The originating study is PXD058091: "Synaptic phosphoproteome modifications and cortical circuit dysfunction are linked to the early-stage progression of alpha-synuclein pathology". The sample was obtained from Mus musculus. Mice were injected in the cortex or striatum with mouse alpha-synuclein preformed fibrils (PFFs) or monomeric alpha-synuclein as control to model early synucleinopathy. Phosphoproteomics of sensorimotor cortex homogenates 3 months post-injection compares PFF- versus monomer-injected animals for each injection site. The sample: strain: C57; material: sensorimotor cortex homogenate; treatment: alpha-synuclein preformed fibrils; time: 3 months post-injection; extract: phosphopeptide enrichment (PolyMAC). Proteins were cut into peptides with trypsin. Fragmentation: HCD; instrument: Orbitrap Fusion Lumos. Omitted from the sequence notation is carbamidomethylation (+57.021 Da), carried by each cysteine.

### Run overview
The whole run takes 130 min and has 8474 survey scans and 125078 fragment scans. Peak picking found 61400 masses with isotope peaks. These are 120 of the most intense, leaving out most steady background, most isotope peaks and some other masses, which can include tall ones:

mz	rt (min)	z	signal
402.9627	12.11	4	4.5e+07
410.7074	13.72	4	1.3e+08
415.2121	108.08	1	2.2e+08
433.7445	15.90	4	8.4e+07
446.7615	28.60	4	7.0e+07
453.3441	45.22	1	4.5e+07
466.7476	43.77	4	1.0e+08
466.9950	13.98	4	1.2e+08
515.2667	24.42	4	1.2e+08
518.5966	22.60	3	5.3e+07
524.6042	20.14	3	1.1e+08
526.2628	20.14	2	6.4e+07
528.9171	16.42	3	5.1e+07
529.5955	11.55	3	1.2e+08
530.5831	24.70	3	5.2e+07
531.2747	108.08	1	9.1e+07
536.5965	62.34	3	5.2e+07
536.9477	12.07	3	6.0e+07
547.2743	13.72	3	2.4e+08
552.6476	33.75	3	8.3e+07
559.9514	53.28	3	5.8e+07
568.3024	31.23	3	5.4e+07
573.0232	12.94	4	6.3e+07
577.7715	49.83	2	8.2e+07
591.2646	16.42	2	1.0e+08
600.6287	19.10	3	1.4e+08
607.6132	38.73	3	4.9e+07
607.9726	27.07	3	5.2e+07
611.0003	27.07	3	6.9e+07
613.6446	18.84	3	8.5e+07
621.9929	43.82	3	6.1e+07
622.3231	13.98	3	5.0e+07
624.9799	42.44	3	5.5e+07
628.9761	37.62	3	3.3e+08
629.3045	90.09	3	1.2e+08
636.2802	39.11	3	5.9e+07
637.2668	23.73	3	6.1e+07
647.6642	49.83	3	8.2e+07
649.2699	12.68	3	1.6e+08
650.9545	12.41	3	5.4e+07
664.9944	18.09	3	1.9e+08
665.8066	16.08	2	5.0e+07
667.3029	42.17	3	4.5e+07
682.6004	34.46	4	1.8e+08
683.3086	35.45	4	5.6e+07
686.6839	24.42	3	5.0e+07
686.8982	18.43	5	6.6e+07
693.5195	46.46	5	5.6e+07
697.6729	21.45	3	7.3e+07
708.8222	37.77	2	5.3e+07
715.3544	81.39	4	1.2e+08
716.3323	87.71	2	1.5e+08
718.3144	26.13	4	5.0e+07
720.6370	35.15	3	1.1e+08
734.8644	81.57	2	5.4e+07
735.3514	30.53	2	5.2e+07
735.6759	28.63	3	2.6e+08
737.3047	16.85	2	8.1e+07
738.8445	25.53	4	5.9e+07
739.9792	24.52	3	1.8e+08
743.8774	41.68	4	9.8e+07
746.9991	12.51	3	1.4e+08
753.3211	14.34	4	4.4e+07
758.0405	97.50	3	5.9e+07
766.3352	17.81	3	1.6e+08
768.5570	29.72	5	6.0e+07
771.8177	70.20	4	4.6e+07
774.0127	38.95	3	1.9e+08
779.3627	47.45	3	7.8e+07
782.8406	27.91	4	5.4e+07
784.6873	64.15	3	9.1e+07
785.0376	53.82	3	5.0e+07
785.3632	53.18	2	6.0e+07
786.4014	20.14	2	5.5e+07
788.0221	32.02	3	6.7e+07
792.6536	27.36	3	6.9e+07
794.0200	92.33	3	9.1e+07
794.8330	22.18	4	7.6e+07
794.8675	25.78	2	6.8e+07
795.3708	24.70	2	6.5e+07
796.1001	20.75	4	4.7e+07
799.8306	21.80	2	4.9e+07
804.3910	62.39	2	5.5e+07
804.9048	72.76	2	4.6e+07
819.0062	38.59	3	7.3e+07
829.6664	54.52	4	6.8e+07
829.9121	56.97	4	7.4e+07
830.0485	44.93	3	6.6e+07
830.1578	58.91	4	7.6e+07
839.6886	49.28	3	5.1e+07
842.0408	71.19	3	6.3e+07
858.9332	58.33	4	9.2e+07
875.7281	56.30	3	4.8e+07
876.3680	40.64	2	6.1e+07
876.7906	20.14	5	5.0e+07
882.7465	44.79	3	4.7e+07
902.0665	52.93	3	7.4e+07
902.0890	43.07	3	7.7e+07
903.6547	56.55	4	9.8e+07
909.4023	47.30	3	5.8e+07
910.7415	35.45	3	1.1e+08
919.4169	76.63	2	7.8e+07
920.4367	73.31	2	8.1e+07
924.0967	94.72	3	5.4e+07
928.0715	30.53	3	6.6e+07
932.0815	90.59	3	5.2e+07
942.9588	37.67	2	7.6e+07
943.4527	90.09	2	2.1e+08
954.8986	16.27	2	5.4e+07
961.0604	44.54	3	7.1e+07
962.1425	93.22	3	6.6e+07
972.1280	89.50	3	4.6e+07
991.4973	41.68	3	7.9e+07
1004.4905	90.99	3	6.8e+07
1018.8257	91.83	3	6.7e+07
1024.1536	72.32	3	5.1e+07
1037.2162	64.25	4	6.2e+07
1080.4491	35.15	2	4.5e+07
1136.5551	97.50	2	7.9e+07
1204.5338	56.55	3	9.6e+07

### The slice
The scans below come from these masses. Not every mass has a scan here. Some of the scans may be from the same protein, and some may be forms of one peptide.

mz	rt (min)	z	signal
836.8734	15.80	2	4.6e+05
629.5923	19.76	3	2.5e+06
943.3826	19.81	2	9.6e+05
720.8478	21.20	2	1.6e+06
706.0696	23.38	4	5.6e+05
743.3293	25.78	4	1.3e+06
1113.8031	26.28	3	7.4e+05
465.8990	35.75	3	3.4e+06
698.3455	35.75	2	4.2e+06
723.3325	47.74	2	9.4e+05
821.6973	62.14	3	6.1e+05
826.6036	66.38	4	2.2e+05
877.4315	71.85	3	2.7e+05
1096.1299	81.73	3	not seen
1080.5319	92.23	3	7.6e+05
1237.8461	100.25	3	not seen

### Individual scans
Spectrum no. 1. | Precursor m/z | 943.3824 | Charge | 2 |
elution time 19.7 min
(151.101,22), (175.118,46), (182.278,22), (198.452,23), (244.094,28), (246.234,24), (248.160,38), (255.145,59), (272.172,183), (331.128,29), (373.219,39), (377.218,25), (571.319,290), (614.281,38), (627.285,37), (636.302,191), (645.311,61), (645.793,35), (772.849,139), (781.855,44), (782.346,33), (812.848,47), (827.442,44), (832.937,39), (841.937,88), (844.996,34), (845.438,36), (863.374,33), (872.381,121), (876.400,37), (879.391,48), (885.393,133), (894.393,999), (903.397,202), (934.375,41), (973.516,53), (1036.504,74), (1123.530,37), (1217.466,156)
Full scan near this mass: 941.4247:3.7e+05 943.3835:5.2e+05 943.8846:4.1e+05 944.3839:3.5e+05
Rank 1: AGDSADMSPCRS[Phospho]PTTPR
Confidence: 75%
Also possible: AGDSADMS[Phospho]PCRSPTTPR, probability 15%
Protein: Ras-specific guanine nucleotide-releasing factor 2 (Rasgrf2, P70392)
Peaks accounted for (top candidate): 894.39: prec-H3PO4++ | 571.32: y5 | 636.30: y11-H3PO4++ | 272.17: y2 | 1217.47: b12-H3PO4 | 772.85: y14-H3PO4++ | 255.15: y2-NH3 | 175.12: y1 | 934.38: prec-H2O++ | 373.22: y3 | 876.40: y7-H2O | 331.13: b4 | 244.09: b3

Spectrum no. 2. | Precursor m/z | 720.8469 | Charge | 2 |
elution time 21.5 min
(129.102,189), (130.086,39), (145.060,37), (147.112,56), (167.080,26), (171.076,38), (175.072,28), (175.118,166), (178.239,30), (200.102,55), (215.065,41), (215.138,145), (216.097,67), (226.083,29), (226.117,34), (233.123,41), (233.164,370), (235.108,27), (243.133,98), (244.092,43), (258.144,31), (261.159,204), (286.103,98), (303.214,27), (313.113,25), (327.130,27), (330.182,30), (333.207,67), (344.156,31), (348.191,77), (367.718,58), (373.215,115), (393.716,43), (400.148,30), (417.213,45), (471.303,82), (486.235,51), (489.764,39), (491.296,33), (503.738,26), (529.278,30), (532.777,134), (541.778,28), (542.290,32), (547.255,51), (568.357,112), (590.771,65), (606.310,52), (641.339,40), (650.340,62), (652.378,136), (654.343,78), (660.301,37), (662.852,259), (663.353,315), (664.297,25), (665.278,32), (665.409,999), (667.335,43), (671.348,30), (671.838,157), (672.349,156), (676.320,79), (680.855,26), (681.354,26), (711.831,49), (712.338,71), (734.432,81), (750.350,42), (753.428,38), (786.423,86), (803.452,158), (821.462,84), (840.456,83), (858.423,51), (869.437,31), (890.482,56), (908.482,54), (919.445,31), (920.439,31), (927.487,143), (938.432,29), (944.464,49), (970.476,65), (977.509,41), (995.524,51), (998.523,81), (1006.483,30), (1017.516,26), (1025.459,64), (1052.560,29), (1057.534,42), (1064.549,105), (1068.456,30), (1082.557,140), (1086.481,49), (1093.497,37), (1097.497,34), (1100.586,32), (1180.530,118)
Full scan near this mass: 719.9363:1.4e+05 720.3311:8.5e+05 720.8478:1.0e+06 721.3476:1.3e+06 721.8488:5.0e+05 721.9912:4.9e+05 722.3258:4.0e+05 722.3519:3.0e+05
Rank 1: LFSSSSS[Phospho]PPPAKR
Confidence: 99%
Protein: C-Jun-amino-terminal kinase-interacting protein 3 (Mapk8ip3, Q9ESN9)
Peaks accounted for: 665.41: y6 | 233.16: a2 | 261.16: b2 | 175.12: y1 | 1082.56: y11-H3PO4 | 1180.53: y11 | 568.36: y5 | 821.46: y8-H3PO4 | 471.30: y4 | 734.43: y7-H3PO4 | 348.19: b3 | 712.34: prec-NH3++ | 333.21: y6++ | 590.77: y11++ | 367.72: y7-H3PO4++ | 908.48: y9-H3PO4 | 995.52: y10-H3PO4 | 547.26: y10++ | 417.21: b4-H2O | 1093.50: y10 | 491.30: internal PPPAK | 919.45: y8 | 1006.48: y9 | 330.18: b3-H2O | 175.07: internal SS | 541.78: y11-H3PO4++ | 235.11: internal FS | 303.21: y2 | 503.74: y9++ | 664.30: y12++

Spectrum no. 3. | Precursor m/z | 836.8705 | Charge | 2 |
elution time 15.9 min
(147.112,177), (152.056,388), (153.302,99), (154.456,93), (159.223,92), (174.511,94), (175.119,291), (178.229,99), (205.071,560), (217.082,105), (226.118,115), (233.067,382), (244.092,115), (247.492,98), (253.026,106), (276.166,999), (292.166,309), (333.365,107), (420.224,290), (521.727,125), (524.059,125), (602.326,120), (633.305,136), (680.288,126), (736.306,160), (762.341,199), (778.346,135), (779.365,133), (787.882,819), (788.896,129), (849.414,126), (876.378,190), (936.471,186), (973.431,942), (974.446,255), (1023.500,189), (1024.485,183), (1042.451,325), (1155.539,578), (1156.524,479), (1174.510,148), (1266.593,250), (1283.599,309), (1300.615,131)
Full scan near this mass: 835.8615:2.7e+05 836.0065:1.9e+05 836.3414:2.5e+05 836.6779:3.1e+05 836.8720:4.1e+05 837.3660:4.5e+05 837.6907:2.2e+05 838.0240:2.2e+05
Rank 1: YKQLS[Phospho]PNGGQEDTR
Confidence: 99%
Protein: C-Jun-amino-terminal kinase-interacting protein 3 (Mapk8ip3, Q9ESN9)
Peaks accounted for: 276.17: y2 | 973.43: y9 | 787.88: prec-H3PO4++ | 1155.54: y11-H3PO4 | 1042.45: y10-H3PO4 | 1283.60: y12-H3PO4 | 292.17: b2 | 175.12: y1 | 420.22: b3 | 762.34: y7 | 876.38: y8 | 521.73: y10-H3PO4++ | 602.33: b5-H3PO4 | 217.08: internal DT

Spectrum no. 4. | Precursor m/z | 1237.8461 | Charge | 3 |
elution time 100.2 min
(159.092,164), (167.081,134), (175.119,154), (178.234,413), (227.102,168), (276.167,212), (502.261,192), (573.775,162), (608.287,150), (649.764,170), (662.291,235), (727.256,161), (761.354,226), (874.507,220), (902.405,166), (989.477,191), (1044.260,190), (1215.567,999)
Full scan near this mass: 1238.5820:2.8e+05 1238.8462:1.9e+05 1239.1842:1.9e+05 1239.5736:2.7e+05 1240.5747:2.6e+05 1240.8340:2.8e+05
Rank 1: not identified

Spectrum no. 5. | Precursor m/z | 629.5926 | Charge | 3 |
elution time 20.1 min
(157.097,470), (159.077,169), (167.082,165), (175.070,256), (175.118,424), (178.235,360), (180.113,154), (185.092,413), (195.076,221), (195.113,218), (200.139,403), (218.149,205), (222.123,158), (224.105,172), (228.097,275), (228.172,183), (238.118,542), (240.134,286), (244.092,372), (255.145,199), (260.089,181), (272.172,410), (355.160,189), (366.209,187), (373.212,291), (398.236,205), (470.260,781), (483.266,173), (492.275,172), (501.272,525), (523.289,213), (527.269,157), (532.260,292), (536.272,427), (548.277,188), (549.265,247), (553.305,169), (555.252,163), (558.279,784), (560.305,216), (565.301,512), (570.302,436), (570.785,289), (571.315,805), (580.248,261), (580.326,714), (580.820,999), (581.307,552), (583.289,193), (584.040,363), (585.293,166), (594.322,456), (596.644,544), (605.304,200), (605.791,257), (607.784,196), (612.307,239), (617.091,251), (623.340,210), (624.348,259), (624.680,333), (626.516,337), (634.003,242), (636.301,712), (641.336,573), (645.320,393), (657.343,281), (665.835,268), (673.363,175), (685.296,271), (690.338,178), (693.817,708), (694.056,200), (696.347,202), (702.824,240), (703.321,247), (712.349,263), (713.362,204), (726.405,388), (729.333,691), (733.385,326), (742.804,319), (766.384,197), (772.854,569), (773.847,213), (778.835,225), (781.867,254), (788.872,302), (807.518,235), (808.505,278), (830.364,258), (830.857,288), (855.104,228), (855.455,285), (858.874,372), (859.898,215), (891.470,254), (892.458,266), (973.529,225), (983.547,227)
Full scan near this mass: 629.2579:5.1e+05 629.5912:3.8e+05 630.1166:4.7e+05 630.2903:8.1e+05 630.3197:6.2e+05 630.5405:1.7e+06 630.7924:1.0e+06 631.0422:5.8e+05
Rank 1: AGDSADMS[Phospho]PCRSPTTPR selected as M+1
Confidence: 85%
Also possible: AGDSADMSPCRS[Phospho]PTTPR selected as M+1, probability 10%
Protein: Ras-specific guanine nucleotide-releasing factor 2 (Rasgrf2, P70392)
Peaks accounted for (top candidate): 571.32: y5 | 636.30: y11-H3PO4++ | 693.82: y12-H3PO4++ | 729.33: y13-H3PO4++ | 641.34: y6-NH3 | 772.85: y14-H3PO4++ | 536.27: y9++ | 175.12: y1 | 272.17: y2 | 244.09: b3 | 858.87: y16-H3PO4++ | 742.80: y12++ | 373.21: y3 | 570.79: y10-H3PO4++ | 685.30: y11++ | 830.36: y15-H3PO4++ | 255.15: y2-NH3 | 260.09: internal GDS | 553.31: y5-H2O | 527.27: y9-H2O++

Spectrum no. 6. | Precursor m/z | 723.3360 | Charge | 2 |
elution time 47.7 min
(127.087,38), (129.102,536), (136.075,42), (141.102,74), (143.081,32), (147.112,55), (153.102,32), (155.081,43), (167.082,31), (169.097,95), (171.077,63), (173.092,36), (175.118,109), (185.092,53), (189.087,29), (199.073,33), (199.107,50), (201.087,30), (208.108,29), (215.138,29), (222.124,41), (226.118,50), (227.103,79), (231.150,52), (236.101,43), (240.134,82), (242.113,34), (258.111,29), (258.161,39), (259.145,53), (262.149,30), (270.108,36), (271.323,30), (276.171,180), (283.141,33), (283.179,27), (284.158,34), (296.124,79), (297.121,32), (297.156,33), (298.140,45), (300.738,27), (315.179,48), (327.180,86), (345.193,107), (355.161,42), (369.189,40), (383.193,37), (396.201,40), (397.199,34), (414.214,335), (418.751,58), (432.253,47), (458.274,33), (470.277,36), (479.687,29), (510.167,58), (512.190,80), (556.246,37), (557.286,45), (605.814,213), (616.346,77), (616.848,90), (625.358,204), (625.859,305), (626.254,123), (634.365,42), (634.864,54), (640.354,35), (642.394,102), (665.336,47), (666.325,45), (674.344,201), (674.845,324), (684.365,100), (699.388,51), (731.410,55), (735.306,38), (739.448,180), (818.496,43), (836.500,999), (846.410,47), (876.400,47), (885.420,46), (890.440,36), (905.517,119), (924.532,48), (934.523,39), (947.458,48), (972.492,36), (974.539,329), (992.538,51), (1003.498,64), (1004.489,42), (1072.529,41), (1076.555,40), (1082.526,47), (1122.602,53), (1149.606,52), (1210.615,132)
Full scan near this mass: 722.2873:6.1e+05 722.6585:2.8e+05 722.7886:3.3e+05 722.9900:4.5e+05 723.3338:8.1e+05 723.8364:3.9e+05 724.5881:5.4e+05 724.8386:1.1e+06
Rank 1: KFS[Phospho]S[Phospho]PPPLAVSR
Confidence: 99%
Protein: Ras-specific guanine nucleotide-releasing factor 2 (Rasgrf2, P70392)
Peaks accounted for: 836.50: y8 | 674.85: prec-H3PO4++ M+1 | 625.36: y6-NH3 | 674.34: prec-H3PO4++ | 276.17: b2 | 739.45: y7 | 905.52: y9-H3PO4 | 175.12: y1 | 345.19: b3-H3PO4 | 642.39: y6 | 512.19: b4-H3PO4 | 1003.50: y9 | 418.75: y8++ | 259.15: b2-NH3 | 432.25: y4 | 818.50: y8-H2O | 1072.53: y10-H3PO4 | 258.16: b2-H2O | 262.15: y2

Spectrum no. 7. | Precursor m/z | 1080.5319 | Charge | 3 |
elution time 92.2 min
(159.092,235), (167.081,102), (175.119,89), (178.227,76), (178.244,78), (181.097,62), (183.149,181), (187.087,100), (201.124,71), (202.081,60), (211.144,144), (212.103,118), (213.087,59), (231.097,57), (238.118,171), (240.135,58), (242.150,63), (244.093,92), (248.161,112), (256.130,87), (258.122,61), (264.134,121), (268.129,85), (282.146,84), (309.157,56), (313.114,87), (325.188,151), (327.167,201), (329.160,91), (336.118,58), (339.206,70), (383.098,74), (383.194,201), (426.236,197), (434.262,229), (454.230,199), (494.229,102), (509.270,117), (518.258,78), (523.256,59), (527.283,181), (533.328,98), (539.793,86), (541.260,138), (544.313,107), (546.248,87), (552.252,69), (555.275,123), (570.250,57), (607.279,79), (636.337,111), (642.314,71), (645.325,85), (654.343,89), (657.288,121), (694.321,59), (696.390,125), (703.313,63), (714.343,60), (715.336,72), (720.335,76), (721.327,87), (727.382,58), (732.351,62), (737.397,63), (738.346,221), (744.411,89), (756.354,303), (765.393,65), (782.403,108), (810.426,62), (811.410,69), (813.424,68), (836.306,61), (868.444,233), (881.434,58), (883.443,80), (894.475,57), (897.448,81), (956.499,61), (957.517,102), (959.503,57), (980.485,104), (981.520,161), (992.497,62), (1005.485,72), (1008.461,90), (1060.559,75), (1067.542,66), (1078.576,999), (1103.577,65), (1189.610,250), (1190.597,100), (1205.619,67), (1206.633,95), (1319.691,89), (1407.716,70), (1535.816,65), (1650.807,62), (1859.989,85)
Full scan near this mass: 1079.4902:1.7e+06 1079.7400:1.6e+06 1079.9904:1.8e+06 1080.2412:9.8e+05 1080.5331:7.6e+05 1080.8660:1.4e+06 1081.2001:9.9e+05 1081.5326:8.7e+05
Rank 1: SNT[Phospho]PTSSVPSAAVTPLNESLQPLGDYVSVTK
Confidence: 70%
Also possible: S[Phospho]NTPTSSVPSAAVTPLNESLQPLGDYVSVTK, probability 10%; SNTPTS[Phospho]SVPSAAVTPLNESLQPLGDYVSVTK, probability 5%; anything else, probability 15%
Protein: C-Jun-amino-terminal kinase-interacting protein 3 (Mapk8ip3, Q9ESN9)
Peaks accounted for (top candidate): 1078.58: y10 | 756.35: b8-H3PO4 | 1189.61: y11-NH3 | 868.44: y8 | 434.26: y4 | 383.19: internal PLGD | 327.17: internal PSAA | 454.23: internal PLNE | 426.24: internal TPLN | 527.28: internal PSAAVT | 238.12: internal PSA-H2O | 981.52: y9 | 325.19: internal PLN | 541.26: internal PLNES | 696.39: y6 | 657.29: b7-H3PO4 | 248.16: y2 | 533.33: y5 | 1206.63: y11 | 654.34: internal PLNESL | 256.13: internal PSA | 539.79: y10++ | 1859.99: y17 | 645.33: internal PLGDYV | 1060.56: y10-H2O | 383.10: b3 | 811.41: y7 | 1535.82: y14 | 242.15: internal AAV | 836.31: b8-H2O | 202.08: b2 | 336.12: internal GDY | 570.25: b6-H3PO4

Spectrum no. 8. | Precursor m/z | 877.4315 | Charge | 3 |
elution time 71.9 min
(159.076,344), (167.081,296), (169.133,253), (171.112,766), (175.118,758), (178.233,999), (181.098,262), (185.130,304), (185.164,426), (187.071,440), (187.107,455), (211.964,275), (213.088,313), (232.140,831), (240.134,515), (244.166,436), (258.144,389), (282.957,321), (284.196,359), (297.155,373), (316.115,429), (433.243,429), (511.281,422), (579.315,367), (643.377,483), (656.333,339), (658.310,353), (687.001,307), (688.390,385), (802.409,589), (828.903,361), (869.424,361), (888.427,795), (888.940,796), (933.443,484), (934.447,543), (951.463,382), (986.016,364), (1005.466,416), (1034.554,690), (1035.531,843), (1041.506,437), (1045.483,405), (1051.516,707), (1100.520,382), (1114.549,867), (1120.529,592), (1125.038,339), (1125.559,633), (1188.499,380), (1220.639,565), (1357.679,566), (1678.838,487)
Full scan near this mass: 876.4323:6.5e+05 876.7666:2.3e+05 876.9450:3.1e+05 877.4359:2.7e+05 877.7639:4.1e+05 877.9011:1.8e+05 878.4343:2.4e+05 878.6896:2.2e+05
Rank 1: AVLFTVGS[Phospho]PPHSATAPTCTHMVLR
Confidence: 90%
Protein: Serine/threonine-protein kinase ULK2 (Ulk2, Q9QY01)
Peaks accounted for: 1114.55: y9 | 888.94: b18-H3PO4++ | 888.43: y16++ | 171.11: b2 | 175.12: y1 | 1051.52: y20-H3PO4++ | 1357.68: y12 | 934.45: b9-H2O | 240.13: internal TVG-H2O | 1678.84: y15 | 258.14: internal TVG | 688.39: b7 | 951.46: y18-H3PO4++ | 1100.52: y20++ | 284.20: b3 | 1125.04: y21-H3PO4++

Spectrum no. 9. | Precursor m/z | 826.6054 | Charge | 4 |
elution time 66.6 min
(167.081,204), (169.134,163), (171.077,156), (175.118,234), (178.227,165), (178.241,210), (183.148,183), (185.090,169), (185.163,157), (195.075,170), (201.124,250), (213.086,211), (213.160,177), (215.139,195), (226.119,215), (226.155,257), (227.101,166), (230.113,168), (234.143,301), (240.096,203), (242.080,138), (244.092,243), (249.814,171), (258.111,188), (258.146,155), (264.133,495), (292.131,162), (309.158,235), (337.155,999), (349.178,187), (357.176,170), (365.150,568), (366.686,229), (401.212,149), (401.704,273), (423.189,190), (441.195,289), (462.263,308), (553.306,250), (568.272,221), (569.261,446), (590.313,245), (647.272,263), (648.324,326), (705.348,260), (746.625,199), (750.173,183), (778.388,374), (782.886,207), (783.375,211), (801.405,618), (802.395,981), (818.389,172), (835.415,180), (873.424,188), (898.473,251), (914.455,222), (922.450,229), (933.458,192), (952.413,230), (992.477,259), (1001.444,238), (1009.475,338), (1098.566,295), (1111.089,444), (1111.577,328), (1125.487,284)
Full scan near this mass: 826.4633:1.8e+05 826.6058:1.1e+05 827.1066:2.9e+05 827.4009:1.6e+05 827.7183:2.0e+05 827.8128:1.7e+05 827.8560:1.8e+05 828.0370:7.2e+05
Rank 1: QDITQLEES[Phospho]IRADT[Phospho]PSGDEQEPNGALDSK
Confidence: 50%
Also possible: QDITQLEESIRADT[Phospho]PS[Phospho]GDEQEPNGALDSK, probability 20%; QDITQLEES[Phospho]IRADTPS[Phospho]GDEQEPNGALDSK, probability 15%; anything else, probability 15%
Protein: SRSF protein kinase 1 (Srpk1, O70551)
Peaks accounted for (top candidate): 801.41: y8 | 569.26: b5-NH3 | 648.32: b11-H3PO4++ | 462.26: y4 | 234.14: y2 | 441.20: b4-NH3 | 590.31: y6 | 244.09: b2 | 952.41: b17-H3PO4++ | 568.27: b5-H2O | 349.18: y3 | 357.18: b3 | 258.15: y5-H2O++ | 401.21: y8++

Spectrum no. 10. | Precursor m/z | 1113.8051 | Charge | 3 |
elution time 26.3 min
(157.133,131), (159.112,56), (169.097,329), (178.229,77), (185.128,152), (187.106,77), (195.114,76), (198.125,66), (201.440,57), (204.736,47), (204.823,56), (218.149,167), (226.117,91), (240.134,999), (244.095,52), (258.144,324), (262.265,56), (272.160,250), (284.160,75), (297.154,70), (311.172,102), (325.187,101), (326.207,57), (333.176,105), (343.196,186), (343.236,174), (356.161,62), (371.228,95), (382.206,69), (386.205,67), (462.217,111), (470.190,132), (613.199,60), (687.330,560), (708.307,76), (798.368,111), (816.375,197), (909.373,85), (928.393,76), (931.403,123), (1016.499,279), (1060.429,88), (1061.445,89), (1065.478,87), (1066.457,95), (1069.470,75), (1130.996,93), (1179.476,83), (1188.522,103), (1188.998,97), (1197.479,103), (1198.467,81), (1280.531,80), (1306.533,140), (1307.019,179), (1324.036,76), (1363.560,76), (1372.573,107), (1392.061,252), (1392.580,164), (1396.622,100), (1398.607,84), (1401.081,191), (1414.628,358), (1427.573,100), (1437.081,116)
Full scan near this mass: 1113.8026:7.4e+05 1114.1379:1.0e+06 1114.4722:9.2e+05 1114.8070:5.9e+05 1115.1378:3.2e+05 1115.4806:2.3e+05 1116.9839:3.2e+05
Rank 1: VSALAGPSSDDENEEES[Phospho]KPEKEDEPQEDAK
Confidence: 40%
Also possible: VSALAGPS[Phospho]SDDENEEESKPEKEDEPQEDAK, probability 25%; VSALAGPSS[Phospho]DDENEEESKPEKEDEPQEDAK, probability 20%
Protein: E3 ubiquitin-protein ligase HECTD1 (Hectd1, Q69ZR2)
Peaks accounted for (top candidate): 240.13: b3-H2O | 687.33: y6 | 1414.63: y12 | 169.10: b2-H2O | 258.14: b3 | 272.16: internal SAL | 816.38: y7 | 343.20: internal SALA | 343.24: a4 | 218.15: y2 | 185.13: internal AL | 157.13: internal AL-CO | 931.40: y8 | 462.22: y4 | 798.37: y7-H2O | 1372.57: b14 | 333.18: y3 | 1188.52: y10 | 1396.62: y12-H2O | 371.23: b4 | 226.12: internal PQ | 1060.43: y9 | 187.11: b2 | 198.13: internal PQ-CO | 159.11: a2

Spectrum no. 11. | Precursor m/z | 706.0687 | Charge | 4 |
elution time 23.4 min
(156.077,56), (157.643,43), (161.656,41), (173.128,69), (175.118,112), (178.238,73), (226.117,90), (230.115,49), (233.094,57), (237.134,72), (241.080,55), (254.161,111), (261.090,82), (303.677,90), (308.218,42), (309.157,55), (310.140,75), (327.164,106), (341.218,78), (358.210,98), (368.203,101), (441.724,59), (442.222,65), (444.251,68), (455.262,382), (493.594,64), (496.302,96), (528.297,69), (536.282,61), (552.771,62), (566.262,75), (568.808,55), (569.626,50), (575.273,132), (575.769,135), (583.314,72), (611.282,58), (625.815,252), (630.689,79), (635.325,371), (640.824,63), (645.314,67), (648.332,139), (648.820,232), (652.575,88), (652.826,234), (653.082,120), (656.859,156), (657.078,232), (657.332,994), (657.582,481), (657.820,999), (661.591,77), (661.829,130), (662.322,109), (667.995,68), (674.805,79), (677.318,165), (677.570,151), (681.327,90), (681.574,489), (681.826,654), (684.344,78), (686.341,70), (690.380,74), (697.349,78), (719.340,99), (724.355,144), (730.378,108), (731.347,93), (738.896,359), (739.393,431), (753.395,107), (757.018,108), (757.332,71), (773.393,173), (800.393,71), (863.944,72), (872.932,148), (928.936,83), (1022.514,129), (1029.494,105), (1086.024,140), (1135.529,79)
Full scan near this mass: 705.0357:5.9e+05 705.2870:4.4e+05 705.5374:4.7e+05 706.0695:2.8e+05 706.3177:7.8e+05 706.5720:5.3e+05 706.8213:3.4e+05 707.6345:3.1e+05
Rank 1: RPNKQEES[Phospho]ES[Phospho]PVDRPLTENPPNK
Confidence: 99%
Protein: SRSF protein kinase 1 (Srpk1, O70551)
Peaks accounted for: 681.83: prec-H3PO4++++ M+1 | 681.57: prec-H3PO4++++ | 739.39: y13++ M+1 | 455.26: y4 | 738.90: y13++ | 773.39: y14-H3PO4++ | 254.16: b2 | 730.38: y13-NH3++ | 753.40: b6 | 368.20: b3 | 358.21: y3 | 496.30: b4 | 303.68: b5-H2O++ | 681.33: y6-NH3 | 690.38: y12++ | 583.31: y10++ | 237.13: b2-NH3 | 442.22: b7++ M+1 | 640.82: y11++ | 441.72: b7++ | 309.16: internal NPP

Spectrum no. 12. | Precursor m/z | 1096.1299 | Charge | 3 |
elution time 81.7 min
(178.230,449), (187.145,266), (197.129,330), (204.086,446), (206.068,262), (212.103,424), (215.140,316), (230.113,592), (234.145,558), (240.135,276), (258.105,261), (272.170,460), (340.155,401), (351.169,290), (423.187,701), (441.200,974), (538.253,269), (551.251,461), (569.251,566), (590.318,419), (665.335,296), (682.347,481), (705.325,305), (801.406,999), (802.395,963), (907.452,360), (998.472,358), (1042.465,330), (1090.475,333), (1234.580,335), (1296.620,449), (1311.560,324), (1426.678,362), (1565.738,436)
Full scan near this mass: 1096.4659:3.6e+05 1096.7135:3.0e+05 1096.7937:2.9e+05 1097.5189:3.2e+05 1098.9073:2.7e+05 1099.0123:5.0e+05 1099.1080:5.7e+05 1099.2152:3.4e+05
Rank 1: [Gln->pyro-Glu]-QDITQLEES[Phospho]IRADTPS[Phospho]GDEQEPNGALDSK
Confidence: 50%
Also possible: [Gln->pyro-Glu]-QDITQLEES[Phospho]IRADT[Phospho]PSGDEQEPNGALDSK, probability 20%; [Gln->pyro-Glu]-QDITQLEESIRADT[Phospho]PS[Phospho]GDEQEPNGALDSK, probability 20%
Protein: SRSF protein kinase 1 (Srpk1, O70551)
Peaks accounted for (top candidate): 801.41: y8 | 441.20: b4 | 423.19: b4-H2O | 230.11: internal TQ | 569.25: b5 | 234.15: y2 | 682.35: b6 | 551.25: b5-H2O | 1565.74: b14-H3PO4 | 212.10: internal PN | 590.32: y6 | 340.16: b3 | 1090.48: y20++ | 197.13: internal IT-H2O | 215.14: internal IT | 187.15: internal IT-CO

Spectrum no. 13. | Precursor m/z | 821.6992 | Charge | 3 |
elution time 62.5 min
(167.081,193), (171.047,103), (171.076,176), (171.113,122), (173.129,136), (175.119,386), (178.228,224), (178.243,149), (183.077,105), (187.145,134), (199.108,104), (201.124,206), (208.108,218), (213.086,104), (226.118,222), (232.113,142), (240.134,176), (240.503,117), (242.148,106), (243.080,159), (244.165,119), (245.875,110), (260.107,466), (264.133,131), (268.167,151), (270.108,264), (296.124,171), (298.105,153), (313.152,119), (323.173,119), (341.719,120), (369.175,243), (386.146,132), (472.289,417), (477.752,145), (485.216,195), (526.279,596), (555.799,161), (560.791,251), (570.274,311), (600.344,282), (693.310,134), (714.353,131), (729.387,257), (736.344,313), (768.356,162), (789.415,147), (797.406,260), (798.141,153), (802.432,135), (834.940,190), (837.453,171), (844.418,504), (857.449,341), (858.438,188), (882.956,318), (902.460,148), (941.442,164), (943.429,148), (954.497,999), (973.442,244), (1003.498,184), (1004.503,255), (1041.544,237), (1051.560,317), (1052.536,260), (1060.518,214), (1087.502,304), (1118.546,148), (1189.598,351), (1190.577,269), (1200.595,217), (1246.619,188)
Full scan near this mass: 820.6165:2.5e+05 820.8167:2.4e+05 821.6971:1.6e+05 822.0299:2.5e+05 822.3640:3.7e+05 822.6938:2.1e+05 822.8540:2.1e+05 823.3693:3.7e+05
Rank 1: VCVGS[Phospho]PPGPGLGSS[Phospho]PPGAEGAPSLR
Confidence: 90%
Also possible: VCVGS[Phospho]PPGPGLGS[Phospho]SPPGAEGAPSLR, probability 10%
Protein: Serine/threonine-protein kinase ULK2 (Ulk2, Q9QY01)
Peaks accounted for (top candidate): 954.50: y10 | 526.28: y11++ | 260.11: b2 | 472.29: y4 | 175.12: y1 | 857.45: y9 | 1051.56: y11 | 736.34: b8-H3PO4 | 600.34: y6 | 729.39: y7 | 560.79: y12-H3PO4++ | 226.12: internal PGA | 1060.52: b12-H3PO4 | 485.22: b5-H3PO4 | 1003.50: b11-H3PO4 | 268.17: internal PGL | 477.75: y10++ | 232.11: a2 | 313.15: internal GAPS | 323.17: internal PPGA

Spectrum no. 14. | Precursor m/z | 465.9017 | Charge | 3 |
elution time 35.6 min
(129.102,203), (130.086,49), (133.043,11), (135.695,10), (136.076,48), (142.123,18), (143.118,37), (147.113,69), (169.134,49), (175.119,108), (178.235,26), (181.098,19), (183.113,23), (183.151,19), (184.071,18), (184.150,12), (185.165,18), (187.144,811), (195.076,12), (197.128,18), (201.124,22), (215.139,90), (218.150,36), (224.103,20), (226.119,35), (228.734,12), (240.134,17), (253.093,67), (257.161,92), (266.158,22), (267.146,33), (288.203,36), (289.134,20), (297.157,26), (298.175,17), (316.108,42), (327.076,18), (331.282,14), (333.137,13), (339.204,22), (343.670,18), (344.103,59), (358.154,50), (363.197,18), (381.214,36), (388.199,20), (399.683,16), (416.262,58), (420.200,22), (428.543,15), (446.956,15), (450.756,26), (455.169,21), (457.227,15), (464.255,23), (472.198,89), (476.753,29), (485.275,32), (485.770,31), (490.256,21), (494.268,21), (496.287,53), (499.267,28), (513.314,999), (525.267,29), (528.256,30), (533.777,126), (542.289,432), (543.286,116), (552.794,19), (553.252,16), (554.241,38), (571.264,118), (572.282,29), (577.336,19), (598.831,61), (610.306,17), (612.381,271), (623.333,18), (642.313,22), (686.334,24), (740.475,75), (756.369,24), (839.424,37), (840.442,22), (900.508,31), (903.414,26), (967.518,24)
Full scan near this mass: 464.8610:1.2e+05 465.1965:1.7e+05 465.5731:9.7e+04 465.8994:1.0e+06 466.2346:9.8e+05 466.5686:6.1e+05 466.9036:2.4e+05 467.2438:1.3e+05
Rank 1: TLNS[Phospho]CKVPQIR
Confidence: 99%
Protein: Ras-specific guanine nucleotide-releasing factor 2 (Rasgrf2, P70392)
Peaks accounted for: 513.31: y4 | 187.14: a2 | 542.29: y9-H3PO4++ | 612.38: y5 | 175.12: y1 | 257.16: y4++ | 215.14: b2 | 740.48: y6 | 598.83: y10-H3PO4++ | 416.26: y3 | 496.29: y4-NH3 | 288.20: y2 | 226.12: internal PQ | 900.51: y7 | 450.76: y7++ | 686.33: b6-H3PO4 | 339.20: internal PQI | 289.13: internal CK | 388.20: internal CKV | 197.13: b2-H2O | 343.67: b6-H3PO4++ | 133.04: imm(C(cam))

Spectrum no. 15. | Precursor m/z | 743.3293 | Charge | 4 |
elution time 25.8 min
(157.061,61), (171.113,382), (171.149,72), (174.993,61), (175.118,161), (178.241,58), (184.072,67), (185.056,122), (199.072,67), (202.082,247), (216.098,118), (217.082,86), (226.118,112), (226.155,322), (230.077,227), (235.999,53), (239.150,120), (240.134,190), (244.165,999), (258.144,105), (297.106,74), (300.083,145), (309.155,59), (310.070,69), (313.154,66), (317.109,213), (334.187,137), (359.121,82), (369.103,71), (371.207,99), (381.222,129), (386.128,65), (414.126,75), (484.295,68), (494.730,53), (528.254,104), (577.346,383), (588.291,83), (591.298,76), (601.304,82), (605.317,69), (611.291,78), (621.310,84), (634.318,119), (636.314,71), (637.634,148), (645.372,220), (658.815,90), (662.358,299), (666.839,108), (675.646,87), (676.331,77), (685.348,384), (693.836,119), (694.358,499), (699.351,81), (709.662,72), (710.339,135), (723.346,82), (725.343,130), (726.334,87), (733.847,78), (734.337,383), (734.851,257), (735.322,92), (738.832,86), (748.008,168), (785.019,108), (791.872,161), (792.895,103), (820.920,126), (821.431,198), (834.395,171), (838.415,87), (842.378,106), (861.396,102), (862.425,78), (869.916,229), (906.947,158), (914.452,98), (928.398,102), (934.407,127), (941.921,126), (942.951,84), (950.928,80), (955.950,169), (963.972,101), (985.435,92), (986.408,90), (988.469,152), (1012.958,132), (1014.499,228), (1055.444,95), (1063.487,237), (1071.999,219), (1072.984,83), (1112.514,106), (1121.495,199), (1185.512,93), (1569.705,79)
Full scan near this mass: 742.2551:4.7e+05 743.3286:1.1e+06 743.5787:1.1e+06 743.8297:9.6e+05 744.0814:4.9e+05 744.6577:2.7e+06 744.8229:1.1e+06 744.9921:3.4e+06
Rank 1: AVSNDNEDTNGDGVHEITSRDS[Phospho]PVHPK
Confidence: 90%
Also possible: AVSNDNEDTNGDGVHEITS[Phospho]RDSPVHPK, probability 5%
Protein: Jouberin (Ahi1, Q8K3E5)
Peaks accounted for (top candidate): 244.17: y2 | 577.35: y5 | 171.11: b2 | 226.16: y2-H2O | 1063.49: y19++ | 869.92: y15++ | 1014.50: y19-H3PO4++ | 230.08: internal GDG | 1072.00: y20-H3PO4++ | 317.11: internal SND | 240.13: b3-H2O | 955.95: y17++ | 791.87: y13++ | 906.95: y17-H3PO4++ | 637.63: y17+++ | 334.19: internal PVH | 1012.96: y18++ | 381.22: y3 | 820.92: y15-H3PO4++ | 258.14: b3 | 528.25: y13+++ | 861.40: y15-NH3++ | 963.97: y18-H3PO4++ | 1185.51: y21++ | 658.82: y11++ | 675.65: y18+++ | 726.33: y6-H2O | 738.83: prec-H2O++++ | 359.12: internal DNE | 723.35: y12++

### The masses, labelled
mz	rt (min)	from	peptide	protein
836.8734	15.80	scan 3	YKQLS[Phospho]PNGGQEDTR	Mapk8ip3
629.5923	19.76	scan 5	AGDSADMS[Phospho]PCRSPTTPR selected as M+1 (site uncertain)	Rasgrf2
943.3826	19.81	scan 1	AGDSADMSPCRS[Phospho]PTTPR (site uncertain)	Rasgrf2
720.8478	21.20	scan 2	LFSSSSS[Phospho]PPPAKR	Mapk8ip3
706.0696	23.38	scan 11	RPNKQEES[Phospho]ES[Phospho]PVDRPLTENPPNK	Srpk1
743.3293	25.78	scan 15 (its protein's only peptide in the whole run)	AVSNDNEDTNGDGVHEITSRDS[Phospho]PVHPK (site uncertain)	Ahi1 (rests on one peptide)
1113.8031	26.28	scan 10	VSALAGPSSDDENEEES[Phospho]KPEKEDEPQEDAK (site uncertain)	Hectd1
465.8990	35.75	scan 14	TLNS[Phospho]CKVPQIR	Rasgrf2
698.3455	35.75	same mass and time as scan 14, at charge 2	TLNS[Phospho]CKVPQIR	Rasgrf2
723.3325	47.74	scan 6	KFS[Phospho]S[Phospho]PPPLAVSR	Rasgrf2
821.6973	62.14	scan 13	VCVGS[Phospho]PPGPGLGSS[Phospho]PPGAEGAPSLR (site uncertain)	Ulk2
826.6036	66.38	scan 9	QDITQLEES[Phospho]IRADT[Phospho]PSGDEQEPNGALDSK (site uncertain)	Srpk1
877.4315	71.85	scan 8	AVLFTVGS[Phospho]PPHSATAPTCTHMVLR	Ulk2
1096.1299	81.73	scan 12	[Gln->pyro-Glu]-QDITQLEES[Phospho]IRADTPS[Phospho]GDEQEPNGALDSK (site uncertain)	Srpk1
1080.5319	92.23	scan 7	SNT[Phospho]PTSSVPSAAVTPLNESLQPLGDYVSVTK (site uncertain)	Mapk8ip3
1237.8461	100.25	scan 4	unknown	-

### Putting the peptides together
- Scans 1, 5, 6 and 14: 3 peptides of Ras-specific guanine nucleotide-releasing factor 2 (Rasgrf2, P70392). These scans cover residues 630-640, 723-734 and 794-810 of its 1189 residues.
- Scans 2, 3 and 7: 3 peptides of C-Jun-amino-terminal kinase-interacting protein 3 (Mapk8ip3, Q9ESN9). These scans cover residues 274-304, 580-592 and 673-686 of its 1337 residues.
- Scans 8 and 13: 2 peptides of Serine/threonine-protein kinase ULK2 (Ulk2, Q9QY01). These scans cover residues 723-746 and 768-792 of its 1037 residues.
- Scans 9, 11 and 12: 2 peptides of SRSF protein kinase 1 (Srpk1, O70551). These scans cover residues 302-324 and 435-463 of its 648 residues.